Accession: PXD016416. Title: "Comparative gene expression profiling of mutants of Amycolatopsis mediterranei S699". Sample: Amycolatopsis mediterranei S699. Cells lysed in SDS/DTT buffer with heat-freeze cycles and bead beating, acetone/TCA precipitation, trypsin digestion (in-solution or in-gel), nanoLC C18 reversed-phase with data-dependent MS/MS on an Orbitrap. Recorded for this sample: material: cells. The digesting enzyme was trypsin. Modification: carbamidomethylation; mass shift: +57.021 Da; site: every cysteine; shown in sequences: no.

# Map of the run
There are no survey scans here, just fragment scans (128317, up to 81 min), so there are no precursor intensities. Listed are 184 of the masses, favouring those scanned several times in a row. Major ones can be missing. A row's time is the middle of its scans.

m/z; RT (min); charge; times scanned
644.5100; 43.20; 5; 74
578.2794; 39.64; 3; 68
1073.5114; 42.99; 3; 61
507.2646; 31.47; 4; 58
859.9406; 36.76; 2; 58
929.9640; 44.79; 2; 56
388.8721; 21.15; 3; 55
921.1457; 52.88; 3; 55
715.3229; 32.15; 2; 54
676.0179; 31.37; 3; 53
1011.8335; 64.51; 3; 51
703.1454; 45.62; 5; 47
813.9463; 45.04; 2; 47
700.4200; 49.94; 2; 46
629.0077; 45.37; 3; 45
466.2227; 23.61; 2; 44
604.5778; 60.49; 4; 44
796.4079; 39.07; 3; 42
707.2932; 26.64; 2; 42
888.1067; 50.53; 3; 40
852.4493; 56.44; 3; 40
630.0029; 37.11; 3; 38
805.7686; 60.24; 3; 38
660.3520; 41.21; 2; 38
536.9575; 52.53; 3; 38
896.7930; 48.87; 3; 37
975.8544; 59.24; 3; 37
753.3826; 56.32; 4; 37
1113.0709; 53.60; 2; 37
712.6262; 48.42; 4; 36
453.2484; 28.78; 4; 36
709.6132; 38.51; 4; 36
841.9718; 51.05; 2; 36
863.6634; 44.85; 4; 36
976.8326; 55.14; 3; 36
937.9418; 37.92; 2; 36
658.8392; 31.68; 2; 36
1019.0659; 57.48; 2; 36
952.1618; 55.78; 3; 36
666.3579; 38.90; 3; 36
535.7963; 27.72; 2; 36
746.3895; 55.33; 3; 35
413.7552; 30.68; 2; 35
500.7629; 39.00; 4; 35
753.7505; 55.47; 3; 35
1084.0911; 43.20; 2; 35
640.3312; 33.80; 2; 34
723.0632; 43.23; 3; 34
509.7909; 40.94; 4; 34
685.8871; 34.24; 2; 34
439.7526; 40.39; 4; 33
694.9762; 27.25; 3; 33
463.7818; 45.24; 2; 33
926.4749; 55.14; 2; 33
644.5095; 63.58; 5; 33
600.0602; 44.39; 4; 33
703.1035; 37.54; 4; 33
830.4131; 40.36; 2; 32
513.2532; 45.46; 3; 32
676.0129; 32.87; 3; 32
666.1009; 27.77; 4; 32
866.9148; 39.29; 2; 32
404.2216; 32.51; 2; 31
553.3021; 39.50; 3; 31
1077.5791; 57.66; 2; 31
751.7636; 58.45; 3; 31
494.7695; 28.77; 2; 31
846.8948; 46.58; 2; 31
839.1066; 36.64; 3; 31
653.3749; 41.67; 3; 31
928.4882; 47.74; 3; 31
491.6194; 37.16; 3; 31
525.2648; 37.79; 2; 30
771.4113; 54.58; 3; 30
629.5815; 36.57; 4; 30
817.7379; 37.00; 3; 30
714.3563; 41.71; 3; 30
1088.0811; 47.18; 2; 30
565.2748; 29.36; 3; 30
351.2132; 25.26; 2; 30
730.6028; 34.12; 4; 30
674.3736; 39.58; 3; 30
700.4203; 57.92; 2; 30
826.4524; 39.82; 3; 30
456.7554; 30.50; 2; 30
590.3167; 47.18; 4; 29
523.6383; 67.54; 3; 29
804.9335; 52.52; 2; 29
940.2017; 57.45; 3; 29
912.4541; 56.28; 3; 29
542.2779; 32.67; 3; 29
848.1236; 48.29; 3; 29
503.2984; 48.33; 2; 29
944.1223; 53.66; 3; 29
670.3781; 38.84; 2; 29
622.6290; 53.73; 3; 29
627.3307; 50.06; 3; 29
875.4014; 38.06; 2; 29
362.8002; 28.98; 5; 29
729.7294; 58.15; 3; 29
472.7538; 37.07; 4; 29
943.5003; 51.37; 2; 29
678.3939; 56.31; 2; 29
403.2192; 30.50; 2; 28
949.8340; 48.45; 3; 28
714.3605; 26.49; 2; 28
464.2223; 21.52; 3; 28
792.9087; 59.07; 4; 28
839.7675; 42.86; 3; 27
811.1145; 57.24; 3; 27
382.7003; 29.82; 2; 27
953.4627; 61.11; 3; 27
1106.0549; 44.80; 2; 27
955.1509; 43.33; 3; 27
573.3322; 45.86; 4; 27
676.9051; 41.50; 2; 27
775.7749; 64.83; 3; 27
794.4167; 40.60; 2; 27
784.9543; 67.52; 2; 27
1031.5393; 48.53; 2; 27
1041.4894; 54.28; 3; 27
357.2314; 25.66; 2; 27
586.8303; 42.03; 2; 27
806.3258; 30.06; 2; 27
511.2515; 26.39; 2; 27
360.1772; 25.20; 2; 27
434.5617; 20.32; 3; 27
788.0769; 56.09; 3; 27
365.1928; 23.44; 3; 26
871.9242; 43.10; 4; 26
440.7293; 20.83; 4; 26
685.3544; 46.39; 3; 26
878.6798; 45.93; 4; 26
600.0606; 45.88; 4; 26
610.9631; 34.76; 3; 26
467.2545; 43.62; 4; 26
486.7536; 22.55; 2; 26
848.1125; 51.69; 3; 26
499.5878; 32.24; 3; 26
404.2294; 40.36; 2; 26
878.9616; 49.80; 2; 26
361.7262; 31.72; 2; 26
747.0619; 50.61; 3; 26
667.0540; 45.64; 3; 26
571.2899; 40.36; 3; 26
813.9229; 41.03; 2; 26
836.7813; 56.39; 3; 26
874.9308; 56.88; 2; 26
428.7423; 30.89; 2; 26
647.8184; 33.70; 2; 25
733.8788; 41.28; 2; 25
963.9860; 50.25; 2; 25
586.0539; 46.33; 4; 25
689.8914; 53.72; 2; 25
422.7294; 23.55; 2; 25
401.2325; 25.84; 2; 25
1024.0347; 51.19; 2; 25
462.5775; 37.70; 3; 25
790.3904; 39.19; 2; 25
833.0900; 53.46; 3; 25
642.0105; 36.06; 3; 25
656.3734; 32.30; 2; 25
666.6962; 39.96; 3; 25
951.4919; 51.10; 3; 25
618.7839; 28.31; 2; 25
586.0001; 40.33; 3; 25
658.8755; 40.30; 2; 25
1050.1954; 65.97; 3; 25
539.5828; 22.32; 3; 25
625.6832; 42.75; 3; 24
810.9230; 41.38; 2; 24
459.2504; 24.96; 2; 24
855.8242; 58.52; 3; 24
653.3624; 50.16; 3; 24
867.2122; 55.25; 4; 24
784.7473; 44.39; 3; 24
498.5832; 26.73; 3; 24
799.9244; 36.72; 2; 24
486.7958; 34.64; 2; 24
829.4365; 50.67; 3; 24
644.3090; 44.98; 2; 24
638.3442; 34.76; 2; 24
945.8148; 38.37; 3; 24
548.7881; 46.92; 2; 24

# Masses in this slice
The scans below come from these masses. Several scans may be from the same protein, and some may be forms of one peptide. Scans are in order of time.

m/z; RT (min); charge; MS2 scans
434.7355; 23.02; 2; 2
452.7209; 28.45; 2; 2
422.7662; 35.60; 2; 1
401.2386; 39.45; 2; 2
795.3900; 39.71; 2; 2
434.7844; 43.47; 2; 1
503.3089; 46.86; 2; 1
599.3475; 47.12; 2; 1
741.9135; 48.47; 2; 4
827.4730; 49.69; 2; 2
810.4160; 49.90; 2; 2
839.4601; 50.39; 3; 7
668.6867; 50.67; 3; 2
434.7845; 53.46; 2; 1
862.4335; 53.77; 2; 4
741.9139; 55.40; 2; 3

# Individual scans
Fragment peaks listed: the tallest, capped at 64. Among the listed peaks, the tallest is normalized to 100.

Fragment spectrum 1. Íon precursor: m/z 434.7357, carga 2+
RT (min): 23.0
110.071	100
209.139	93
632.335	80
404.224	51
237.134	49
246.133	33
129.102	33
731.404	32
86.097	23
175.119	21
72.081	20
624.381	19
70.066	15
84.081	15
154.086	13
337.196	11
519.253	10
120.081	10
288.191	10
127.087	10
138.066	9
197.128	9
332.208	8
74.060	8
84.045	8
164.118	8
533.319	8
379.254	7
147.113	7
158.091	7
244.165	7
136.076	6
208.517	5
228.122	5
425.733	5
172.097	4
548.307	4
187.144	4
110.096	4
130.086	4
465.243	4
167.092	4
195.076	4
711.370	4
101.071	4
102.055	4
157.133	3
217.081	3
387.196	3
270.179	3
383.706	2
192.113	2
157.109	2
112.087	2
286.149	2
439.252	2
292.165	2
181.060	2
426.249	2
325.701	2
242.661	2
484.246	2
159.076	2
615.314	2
Peak identities: 72.08 immonium V | 74.06 immonium T | 86.10 immonium L/I | 110.07 immonium H | 112.09 immonium R-NH3 | 157.11 y1-H2O | 158.09 y1-NH3 | 159.08 internal TG | 175.12 y1 | 209.14 a2 | 217.08 internal DT | 237.13 b2 | 286.15 y3-NH3 | 332.21 b3-H2O | 387.20 y4-NH3 | 404.22 y4 | 425.73 parent-H2O++ | 465.24 b4 | 519.25 y5 | 615.31 y6-NH3 | 632.34 y6 | 731.40 y7
Putative IDs:
* HVLDTGAR 99%

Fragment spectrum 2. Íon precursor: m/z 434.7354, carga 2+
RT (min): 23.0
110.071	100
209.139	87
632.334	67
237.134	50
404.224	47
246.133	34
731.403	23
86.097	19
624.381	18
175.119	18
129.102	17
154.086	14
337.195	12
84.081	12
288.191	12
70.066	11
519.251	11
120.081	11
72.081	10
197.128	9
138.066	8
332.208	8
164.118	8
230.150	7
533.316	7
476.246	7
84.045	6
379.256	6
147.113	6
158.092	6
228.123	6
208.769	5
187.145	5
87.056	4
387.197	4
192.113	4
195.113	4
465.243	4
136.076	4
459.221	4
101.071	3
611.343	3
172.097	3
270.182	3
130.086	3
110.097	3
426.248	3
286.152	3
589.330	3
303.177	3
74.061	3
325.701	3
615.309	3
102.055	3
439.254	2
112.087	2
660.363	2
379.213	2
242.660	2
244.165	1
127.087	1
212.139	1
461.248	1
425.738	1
The same precursor as scan 1 and at about the same time. Shared peaks include scan 1's b2, b4, y1, y4, y5, y6 and y7.
Peak identities: 72.08 immonium V | 74.06 immonium T | 86.10 immonium L/I | 110.07 immonium H | 112.09 immonium R-NH3 | 158.09 y1-NH3 | 175.12 y1 | 209.14 a2 | 237.13 b2 | 286.15 y3-NH3 | 303.18 y3 | 332.21 b3-H2O | 387.20 y4-NH3 | 404.22 y4 | 465.24 b4 | 519.25 y5 | 615.31 y6-NH3 | 632.33 y6 | 731.40 y7
Putative IDs:
* HVLDTGAR 99%

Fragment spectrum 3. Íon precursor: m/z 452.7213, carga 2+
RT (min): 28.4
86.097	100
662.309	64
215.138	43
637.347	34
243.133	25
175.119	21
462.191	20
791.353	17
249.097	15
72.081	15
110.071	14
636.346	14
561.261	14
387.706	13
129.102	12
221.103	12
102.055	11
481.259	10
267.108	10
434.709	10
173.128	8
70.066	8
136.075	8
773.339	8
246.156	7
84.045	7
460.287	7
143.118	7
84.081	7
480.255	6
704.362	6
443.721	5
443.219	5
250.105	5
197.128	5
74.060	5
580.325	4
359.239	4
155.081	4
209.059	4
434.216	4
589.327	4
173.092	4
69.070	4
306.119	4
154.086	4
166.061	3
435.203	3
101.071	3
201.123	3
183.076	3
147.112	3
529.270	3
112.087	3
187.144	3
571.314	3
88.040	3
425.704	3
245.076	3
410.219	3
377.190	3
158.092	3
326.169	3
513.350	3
Peak identities: 74.06 immonium T | 84.05 immonium E-H2O | 86.10 immonium L/I | 88.04 immonium D | 102.06 a1 | 112.09 immonium R-NH3 | 158.09 y1-NH3 | 173.09 a2 | 175.12 y1 | 183.08 b2-H2O | 246.16 y2 | 359.24 y3 | 460.29 y4 | 571.31 y5-H2O | 589.33 y5 | 704.36 y6
Putative IDs:
* EADETLAR 99%

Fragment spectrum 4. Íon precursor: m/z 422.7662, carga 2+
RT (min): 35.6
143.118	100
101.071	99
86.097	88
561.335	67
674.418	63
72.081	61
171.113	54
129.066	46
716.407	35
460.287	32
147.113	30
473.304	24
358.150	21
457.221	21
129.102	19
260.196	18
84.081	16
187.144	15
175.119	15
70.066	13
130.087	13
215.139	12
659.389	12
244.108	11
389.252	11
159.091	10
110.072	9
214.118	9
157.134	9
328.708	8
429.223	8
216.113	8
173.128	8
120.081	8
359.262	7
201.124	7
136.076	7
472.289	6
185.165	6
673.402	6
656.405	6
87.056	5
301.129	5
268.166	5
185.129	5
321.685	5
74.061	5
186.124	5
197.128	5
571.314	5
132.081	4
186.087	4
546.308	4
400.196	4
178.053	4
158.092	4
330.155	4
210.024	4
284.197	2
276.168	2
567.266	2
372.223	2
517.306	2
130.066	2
Peak identities: 72.08 immonium V | 74.06 immonium T | 86.10 immonium L/I | 143.12 a2 | 157.13 internal AL-CO | 158.09 y1-NH3 | 171.11 b2 | 175.12 y1 | 185.13 internal AL | 187.14 internal LT-CO | 197.13 internal LT-H2O | 215.14 internal LT | 276.17 y2 | 284.20 b3 | 328.71 y6-H2O++ | 372.22 y3-NH3 | 389.25 y3 | 460.29 y4 | 561.34 y5 | 656.41 y6-H2O | 674.42 y6
Putative IDs:
* AVLTALTR 99%
Further peaks fit a co-eluting peptide: GAGWNVIK, charge 2, m/z 422.74; its peaks: 129.07 b2 | 147.11 y1 | 186.09 b3 | 260.20 y2 | 359.26 y3 | 659.39 y5 | 716.41 y6

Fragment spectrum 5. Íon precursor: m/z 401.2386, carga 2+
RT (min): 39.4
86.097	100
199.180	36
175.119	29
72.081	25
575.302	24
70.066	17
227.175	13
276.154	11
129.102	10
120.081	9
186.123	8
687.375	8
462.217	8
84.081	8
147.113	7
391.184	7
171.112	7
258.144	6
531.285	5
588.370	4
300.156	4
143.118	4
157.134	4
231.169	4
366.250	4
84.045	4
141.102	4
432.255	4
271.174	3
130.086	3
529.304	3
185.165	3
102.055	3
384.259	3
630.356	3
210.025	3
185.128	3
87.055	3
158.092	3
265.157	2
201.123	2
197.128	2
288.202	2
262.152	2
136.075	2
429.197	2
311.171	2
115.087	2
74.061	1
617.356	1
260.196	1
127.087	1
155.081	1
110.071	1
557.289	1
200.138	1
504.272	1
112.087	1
Peak identities: 84.05 immonium E-H2O | 84.08 immonium K-NH3 | 86.10 immonium L/I | 102.06 immonium E | 129.10 y1-H2O | 130.09 y1-NH3 | 147.11 y1 | 157.13 internal LA-CO | 185.13 internal LA | 199.18 a2 | 227.18 b2 | 258.14 y2-H2O | 276.15 y2 | 300.16 internal LAD | 391.18 y3 | 429.20 internal LADE | 462.22 y4 | 557.29 y5-H2O | 575.30 y5
Putative IDs:
* LLLADEK 99%

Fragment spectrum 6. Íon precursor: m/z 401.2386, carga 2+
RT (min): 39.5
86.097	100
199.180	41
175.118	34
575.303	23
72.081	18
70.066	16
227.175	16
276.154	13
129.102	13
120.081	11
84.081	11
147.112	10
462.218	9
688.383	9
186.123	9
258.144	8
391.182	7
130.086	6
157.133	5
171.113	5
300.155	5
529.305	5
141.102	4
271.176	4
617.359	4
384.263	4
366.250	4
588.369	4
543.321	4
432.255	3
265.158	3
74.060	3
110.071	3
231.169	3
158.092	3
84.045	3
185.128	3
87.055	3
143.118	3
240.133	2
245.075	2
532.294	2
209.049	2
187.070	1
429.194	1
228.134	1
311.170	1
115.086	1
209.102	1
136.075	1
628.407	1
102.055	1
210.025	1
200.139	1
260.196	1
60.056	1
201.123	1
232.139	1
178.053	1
The same precursor as scan 5 and at about the same time. The peaks in common include that scan's b2, y1, y2, y3, y4 and y5.
Peak identities: 84.05 immonium E-H2O | 84.08 immonium K-NH3 | 86.10 immonium L/I | 102.06 immonium E | 129.10 y1-H2O | 130.09 y1-NH3 | 147.11 y1 | 157.13 internal LA-CO | 185.13 internal LA | 187.07 internal AD | 199.18 a2 | 227.18 b2 | 245.08 internal DE | 258.14 y2-H2O | 276.15 y2 | 300.16 internal LAD | 391.18 y3 | 429.19 internal LADE | 462.22 y4 | 575.30 y5 | 688.38 y6
Putative IDs:
* LLLADEK 99%

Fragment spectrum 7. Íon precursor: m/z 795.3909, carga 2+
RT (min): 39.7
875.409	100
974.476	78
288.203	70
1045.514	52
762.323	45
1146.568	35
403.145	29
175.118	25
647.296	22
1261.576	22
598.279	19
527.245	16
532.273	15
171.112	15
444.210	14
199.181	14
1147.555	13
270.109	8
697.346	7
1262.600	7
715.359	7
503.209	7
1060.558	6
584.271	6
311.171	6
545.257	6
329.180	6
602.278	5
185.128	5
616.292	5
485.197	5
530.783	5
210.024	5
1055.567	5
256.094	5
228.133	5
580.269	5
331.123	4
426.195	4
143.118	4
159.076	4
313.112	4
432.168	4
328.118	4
Peak identities: 143.12 a2 | 159.08 internal GT | 171.11 b2 | 175.12 y1 | 228.13 b3 | 288.20 y2 | 311.17 b4-H2O | 329.18 b4 | 331.12 internal GGTD | 426.20 b5-H2O | 444.21 b5 | 527.25 b6-H2O | 532.27 y4 | 545.26 b6 | 598.28 b7-H2O | 616.29 b7 | 647.30 y5 | 697.35 b8-H2O | 715.36 b8 | 762.32 y6 | 875.41 y7 | 974.48 y8 | 1045.51 y9 | 1146.57 y10 | 1261.58 y11
Putative IDs:
* LGGTDTAVLDDEDIR 90%

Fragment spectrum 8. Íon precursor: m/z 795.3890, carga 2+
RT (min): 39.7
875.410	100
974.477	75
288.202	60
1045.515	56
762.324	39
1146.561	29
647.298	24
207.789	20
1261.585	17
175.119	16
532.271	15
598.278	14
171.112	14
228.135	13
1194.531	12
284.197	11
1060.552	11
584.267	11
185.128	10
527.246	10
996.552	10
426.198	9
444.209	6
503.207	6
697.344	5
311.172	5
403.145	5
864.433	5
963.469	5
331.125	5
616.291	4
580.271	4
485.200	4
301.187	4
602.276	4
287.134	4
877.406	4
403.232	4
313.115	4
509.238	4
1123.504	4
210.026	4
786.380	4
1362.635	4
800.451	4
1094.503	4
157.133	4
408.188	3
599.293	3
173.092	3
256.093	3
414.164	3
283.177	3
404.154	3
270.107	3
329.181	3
Same precursor as scan 7 and at about the same time. Shared peaks include scan 7's y4, y5, y6, y7, y8, y9, y10 and y11.
Peak identities: 171.11 b2 | 173.09 internal TA | 175.12 y1 | 228.14 b3 | 284.20 internal AVL | 288.20 y2 | 301.19 a4 | 311.17 b4-H2O | 329.18 b4 | 331.13 internal GGTD | 403.23 y3 | 426.20 b5-H2O | 444.21 b5 | 527.25 b6-H2O | 532.27 y4 | 598.28 b7-H2O | 616.29 b7 | 647.30 y5 | 697.34 b8-H2O | 762.32 y6 | 786.38 parent-H2O++ | 875.41 y7 | 974.48 y8 | 1045.52 y9 | 1146.56 y10 | 1261.59 y11 | 1362.64 y12
Putative IDs:
* LGGTDTAVLDDEDIR 99%

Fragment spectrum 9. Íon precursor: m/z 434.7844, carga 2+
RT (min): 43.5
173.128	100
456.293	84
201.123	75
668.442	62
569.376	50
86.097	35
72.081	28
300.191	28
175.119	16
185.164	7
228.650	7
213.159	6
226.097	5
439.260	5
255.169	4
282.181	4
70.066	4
Peak identities: 70.07 immonium P | 72.08 immonium V | 86.10 immonium L/I | 173.13 a2 | 175.12 y1 | 185.16 internal LV-CO | 201.12 b2 | 213.16 internal LV | 228.65 y4++ | 282.18 b3-H2O | 300.19 b3 | 456.29 y4 | 569.38 y5 | 668.44 y6
Putative IDs:
* SLVLPALR 99%

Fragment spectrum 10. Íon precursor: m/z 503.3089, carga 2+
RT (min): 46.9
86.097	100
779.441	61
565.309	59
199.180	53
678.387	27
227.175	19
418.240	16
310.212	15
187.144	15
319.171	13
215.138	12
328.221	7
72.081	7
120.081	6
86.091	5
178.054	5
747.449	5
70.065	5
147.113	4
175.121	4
Peak identities: 72.08 immonium V | 86.10 immonium L/I | 120.08 immonium F | 175.12 y1 | 187.14 internal LT-CO | 199.18 a2 | 215.14 internal LT | 227.18 b2 | 310.21 b3-H2O | 319.17 y3 | 328.22 b3 | 418.24 y4 | 565.31 y5 | 678.39 y6 | 779.44 y7
Putative IDs:
* LLTLFVSGR 99%

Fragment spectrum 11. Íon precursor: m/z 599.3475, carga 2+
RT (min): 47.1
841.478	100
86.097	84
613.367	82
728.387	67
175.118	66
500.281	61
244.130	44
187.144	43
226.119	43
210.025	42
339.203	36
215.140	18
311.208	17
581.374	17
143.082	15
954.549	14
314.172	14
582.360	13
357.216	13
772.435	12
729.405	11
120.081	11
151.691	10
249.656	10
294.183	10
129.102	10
Peak identities: 86.10 immonium L/I | 143.08 b2 | 175.12 y1 | 187.14 internal TI-CO | 215.14 internal TI | 226.12 b3-H2O | 244.13 b3 | 339.20 b4-H2O | 357.22 b4 | 500.28 y4 | 613.37 y5 | 728.39 y6 | 841.48 y7 | 954.55 y8
Putative IDs:
* AATILDIPIDR 99%

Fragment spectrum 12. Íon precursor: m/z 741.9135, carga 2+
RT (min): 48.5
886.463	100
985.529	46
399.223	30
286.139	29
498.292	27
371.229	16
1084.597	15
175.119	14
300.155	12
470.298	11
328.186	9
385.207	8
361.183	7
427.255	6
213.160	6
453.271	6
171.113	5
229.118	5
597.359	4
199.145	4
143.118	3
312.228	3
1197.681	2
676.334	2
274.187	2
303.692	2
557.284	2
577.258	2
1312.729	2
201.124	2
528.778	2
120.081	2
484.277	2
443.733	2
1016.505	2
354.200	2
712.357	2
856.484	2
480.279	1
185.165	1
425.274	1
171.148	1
Peak identities: 143.12 a2 | 171.11 b2 | 171.15 internal VV-CO | 175.12 y1 | 185.17 internal LV-CO | 199.15 internal VV | 201.12 internal VT | 213.16 internal LV | 229.12 internal DL | 286.14 b3 | 300.16 internal ADL | 312.23 internal LVV | 328.19 internal DLV | 361.18 y3 | 371.23 a4 | 399.22 b4 | 427.26 internal DLVV | 443.73 y8++ | 470.30 a5 | 480.28 b5-H2O | 498.29 b5 | 577.26 y5 | 597.36 b6 | 886.46 y8 | 985.53 y9 | 1084.60 y10 | 1197.68 y11
Putative IDs:
* VADLVVPLVTDADR 99%

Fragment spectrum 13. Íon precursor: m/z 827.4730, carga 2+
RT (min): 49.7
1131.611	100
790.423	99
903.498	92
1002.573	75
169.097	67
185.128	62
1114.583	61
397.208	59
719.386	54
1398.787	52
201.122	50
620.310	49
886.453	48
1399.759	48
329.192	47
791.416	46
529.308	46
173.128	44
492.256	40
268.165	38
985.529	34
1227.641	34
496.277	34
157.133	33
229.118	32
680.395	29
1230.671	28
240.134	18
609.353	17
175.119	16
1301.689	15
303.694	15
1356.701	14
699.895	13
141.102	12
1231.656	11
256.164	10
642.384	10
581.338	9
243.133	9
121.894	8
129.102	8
Peak identities: 141.10 internal AP-CO | 157.13 a2 | 169.10 internal AP | 175.12 y1 | 185.13 b2 | 201.12 internal VE-CO | 229.12 internal VE | 240.13 internal APA | 256.16 b3 | 268.17 internal PAV | 329.19 y3 | 397.21 internal PAVE | 492.26 y4 | 496.28 internal PAVEV | 620.31 y5 | 699.90 y13++ | 719.39 y6 | 790.42 y7 | 903.50 y8 | 985.53 y9-NH3 | 1002.57 y9 | 1114.58 y10-NH3 | 1131.61 y10 | 1230.67 y11 | 1398.79 y13
Putative IDs:
* ALAPAVEVLAVQYPGR 99%

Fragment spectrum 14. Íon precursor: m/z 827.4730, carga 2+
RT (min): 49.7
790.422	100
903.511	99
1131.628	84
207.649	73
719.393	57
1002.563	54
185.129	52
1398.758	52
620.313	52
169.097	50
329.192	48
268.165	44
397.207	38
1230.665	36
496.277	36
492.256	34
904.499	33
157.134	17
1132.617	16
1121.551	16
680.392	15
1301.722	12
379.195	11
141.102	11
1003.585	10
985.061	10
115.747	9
The same precursor as scan 13 and at about the same time. The peaks in common include scan 13's y5, y6, y7, y8, y9, y10, y11 and y13.
Peak identities: 141.10 internal AP-CO | 157.13 a2 | 169.10 internal AP | 185.13 b2 | 268.17 internal PAV | 329.19 y3 | 397.21 internal PAVE | 492.26 y4 | 496.28 internal PAVEV | 620.31 y5 | 719.39 y6 | 790.42 y7 | 903.51 y8 | 1002.56 y9 | 1131.63 y10 | 1230.67 y11 | 1301.72 y12 | 1398.76 y13
Putative IDs:
* ALAPAVEVLAVQYPGR 99%

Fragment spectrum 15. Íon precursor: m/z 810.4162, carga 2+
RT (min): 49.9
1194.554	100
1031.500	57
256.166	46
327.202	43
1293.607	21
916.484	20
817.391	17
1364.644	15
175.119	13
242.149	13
Peak identities: 175.12 y1 | 256.17 b3 | 327.20 b4 | 817.39 y7 | 916.48 y8 | 1031.50 y9 | 1194.55 y10 | 1293.61 y11 | 1364.64 y12
Putative IDs:
* AALAVYDVDELGLDR 99%

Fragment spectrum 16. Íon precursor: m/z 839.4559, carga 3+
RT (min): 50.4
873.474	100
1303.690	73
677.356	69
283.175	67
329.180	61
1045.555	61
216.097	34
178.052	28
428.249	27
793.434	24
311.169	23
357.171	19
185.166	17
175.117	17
Peak identities: 175.12 y1 | 216.10 b2 | 283.18 internal PGK | 311.17 b3-H2O | 329.18 b3 | 357.17 internal VQE | 428.25 b4 | 677.36 y5 | 793.43 y14++ | 873.47 y7 | 1303.69 y11
Putative IDs:
* NTLVVQEFPGKPAYVPVPYLER 90%

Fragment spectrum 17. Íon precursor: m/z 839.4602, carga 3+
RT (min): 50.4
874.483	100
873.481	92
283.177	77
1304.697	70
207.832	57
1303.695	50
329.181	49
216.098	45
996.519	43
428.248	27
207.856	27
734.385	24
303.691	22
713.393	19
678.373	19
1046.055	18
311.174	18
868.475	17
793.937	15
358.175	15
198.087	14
Same precursor as scan 16 and at about the same time. The peaks in common include that scan's b2, b3, b4, y7 and y11.
Peak identities: 198.09 b2-H2O | 216.10 b2 | 283.18 internal PGK | 311.17 b3-H2O | 329.18 b3 | 428.25 b4 | 873.48 y7 | 874.48 y7 M+1 | 1303.70 y11 | 1304.70 y11 M+1
Putative IDs:
* NTLVVQEFPGKPAYVPVPYLER 60%

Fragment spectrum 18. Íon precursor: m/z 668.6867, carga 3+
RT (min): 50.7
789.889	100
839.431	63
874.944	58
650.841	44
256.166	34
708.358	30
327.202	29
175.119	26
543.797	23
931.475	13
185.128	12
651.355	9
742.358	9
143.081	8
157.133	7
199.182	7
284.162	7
Against scan 15, the neutral mass is about 384.22 Da heavier. Recurring here: that scan's b3, b4 and y1.
Peak identities: 143.08 b2 | 157.13 internal AL-CO | 175.12 y1 | 185.13 internal AL | 256.17 b3 | 327.20 b4 | 543.80 y9++ | 650.84 y11++ | 708.36 y12++ | 789.89 y13++ | 839.43 y14++ | 874.94 y15++ | 931.48 y16++
Putative IDs:
* AALAVYDVDELGLDRLDR 90%

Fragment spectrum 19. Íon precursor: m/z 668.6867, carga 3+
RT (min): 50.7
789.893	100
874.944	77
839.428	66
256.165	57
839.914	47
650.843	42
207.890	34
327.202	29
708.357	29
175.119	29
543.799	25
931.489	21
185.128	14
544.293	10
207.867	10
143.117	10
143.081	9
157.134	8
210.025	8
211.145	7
The same precursor as scan 18 and at about the same time. Recurring here: scan 18's y1, y9++, y11++, y12++, y13++, y14++, y15++ and y16++.
Peak identities: 143.08 b2 | 157.13 internal AL-CO | 175.12 y1 | 185.13 internal AL | 256.17 b3 | 327.20 b4 | 543.80 y9++ | 650.84 y11++ | 708.36 y12++ | 789.89 y13++ | 839.43 y14++ | 874.94 y15++ | 931.49 y16++
Putative IDs:
* AALAVYDVDELGLDRLDR 90%

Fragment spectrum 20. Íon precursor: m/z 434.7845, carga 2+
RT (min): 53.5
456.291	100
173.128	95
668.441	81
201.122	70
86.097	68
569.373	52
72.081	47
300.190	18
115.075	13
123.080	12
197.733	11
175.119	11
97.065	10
Same precursor as scan 9, but 10 min later. The peaks in common include scan 9's b2, b3, y1, y4, y5 and y6.
Peak identities: 72.08 immonium V | 86.10 immonium L/I | 173.13 a2 | 175.12 y1 | 201.12 b2 | 300.19 b3 | 456.29 y4 | 569.37 y5 | 668.44 y6
Putative IDs:
* SLVLPALR 99%

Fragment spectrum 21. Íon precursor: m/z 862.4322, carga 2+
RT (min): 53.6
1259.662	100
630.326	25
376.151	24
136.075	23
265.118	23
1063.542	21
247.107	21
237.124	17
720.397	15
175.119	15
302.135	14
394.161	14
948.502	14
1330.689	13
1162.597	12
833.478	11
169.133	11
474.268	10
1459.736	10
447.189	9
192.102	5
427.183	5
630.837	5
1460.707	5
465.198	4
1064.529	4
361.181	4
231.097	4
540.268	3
Peak identities: 136.08 immonium Y | 175.12 y1 | 231.10 internal TE | 237.12 a2 | 247.11 b2-H2O | 265.12 b2 | 302.14 internal TEA | 361.18 y3 | 376.15 b3-H2O | 394.16 b3 | 427.18 internal PVDD | 447.19 b4-H2O | 465.20 b4 | 474.27 y4 | 540.27 internal PVDDL | 630.33 y11++ | 720.40 y6 | 833.48 y7 | 948.50 y8 | 1063.54 y9 | 1162.60 y10 | 1259.66 y11 | 1330.69 y12 | 1459.74 y13
Putative IDs:
* YTEAPVDDLFVLADR 99%

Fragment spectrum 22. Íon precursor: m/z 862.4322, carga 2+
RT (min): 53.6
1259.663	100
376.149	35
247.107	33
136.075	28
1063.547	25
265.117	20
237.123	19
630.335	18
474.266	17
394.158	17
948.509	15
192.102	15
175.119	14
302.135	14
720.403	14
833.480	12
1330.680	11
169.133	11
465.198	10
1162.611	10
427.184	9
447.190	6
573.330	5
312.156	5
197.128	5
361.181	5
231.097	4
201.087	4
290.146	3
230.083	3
The same precursor as scan 21 and at about the same time. Shared peaks include that scan's y6, y7, y8, y9, y10, y11, y11++ and y12.
Peak identities: 136.08 immonium Y | 169.13 internal PV-CO | 175.12 y1 | 197.13 internal PV | 201.09 internal EA | 231.10 internal TE | 237.12 a2 | 247.11 b2-H2O | 265.12 b2 | 290.15 y2 | 302.14 internal TEA | 312.16 internal PVD | 361.18 y3 | 376.15 b3-H2O | 394.16 b3 | 427.18 internal PVDD | 447.19 b4-H2O | 465.20 b4 | 474.27 y4 | 573.33 y5 | 630.34 y11++ | 720.40 y6 | 833.48 y7 | 948.51 y8 | 1063.55 y9 | 1162.61 y10 | 1259.66 y11 | 1330.68 y12
Putative IDs:
* YTEAPVDDLFVLADR 99%

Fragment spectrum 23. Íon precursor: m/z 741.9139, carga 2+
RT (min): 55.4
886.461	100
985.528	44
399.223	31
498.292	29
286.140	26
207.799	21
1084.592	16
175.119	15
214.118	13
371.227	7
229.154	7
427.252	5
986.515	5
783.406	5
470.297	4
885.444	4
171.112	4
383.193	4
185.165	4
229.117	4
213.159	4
The same precursor as scan 12, but 7 min later. Recurring here: that scan's b2, b3, b4, b5, y1, y8, y9 and y10.
Peak identities: 171.11 b2 | 175.12 y1 | 185.17 internal LV-CO | 213.16 internal LV | 229.12 internal DL | 286.14 b3 | 371.23 a4 | 399.22 b4 | 427.25 internal DLVV | 470.30 a5 | 498.29 b5 | 886.46 y8 | 985.53 y9 | 1084.59 y10
Putative IDs:
* VADLVVPLVTDADR 90%

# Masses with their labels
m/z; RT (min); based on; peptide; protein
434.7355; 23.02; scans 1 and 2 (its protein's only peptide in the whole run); HVLDTGAR; thyA (rests on one peptide)
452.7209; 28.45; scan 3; EADETLAR; murG
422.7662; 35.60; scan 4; AVLTALTR; ruvB
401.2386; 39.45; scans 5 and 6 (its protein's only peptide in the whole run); LLLADEK; hisI (rests on one peptide)
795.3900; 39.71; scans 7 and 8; LGGTDTAVLDDEDIR; Thioesterase (A0A9R0UD88)
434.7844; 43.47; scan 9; SLVLPALR; Thioesterase (A0A9R0UD88)
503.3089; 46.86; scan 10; LLTLFVSGR; Thioesterase (A0A9R0UD88)
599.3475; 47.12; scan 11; AATILDIPIDR; ruvB
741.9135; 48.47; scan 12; VADLVVPLVTDADR; murG
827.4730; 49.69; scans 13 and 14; ALAPAVEVLAVQYPGR; Thioesterase (A0A9R0UD88)
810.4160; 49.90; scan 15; AALAVYDVDELGLDR; ruvB
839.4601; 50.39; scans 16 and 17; NTLVVQEFPGKPAYVPVPYLER; murG
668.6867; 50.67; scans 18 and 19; AALAVYDVDELGLDRLDR; ruvB
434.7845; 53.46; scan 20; SLVLPALR; Thioesterase (A0A9R0UD88)
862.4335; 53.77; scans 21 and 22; YTEAPVDDLFVLADR; Thioesterase (A0A9R0UD88)
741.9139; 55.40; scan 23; VADLVVPLVTDADR; murG

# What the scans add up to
- Scans 3, 12, 16 and 23: 3 peptides of UDP-N-acetylglucosamine--N-acetylmuramyl-(pentapeptide) pyrophosphoryl-undecaprenol N-acetylglucosamine transferase (murG, A0A9R0P282). These scans cover residues 242-263, 331-344 and 359-366 of its 374 residues. Scan 17 may belong here too.
- Scans 4, 11, 15, 18 and 19: 4 peptides of Holliday junction branch migration complex subunit RuvB (ruvB, A0A9R0P077). These scans cover residues 200-210 and 253-278 of its 355 residues.
- Scans 7, 8, 9, 10, 13, 14, 20, 21 and 22: 5 peptides of Thioesterase (RAM_41785, A0A9R0UD88). These scans cover residues 43-58, 62-76, 115-123 and 149-171 of its 248 residues.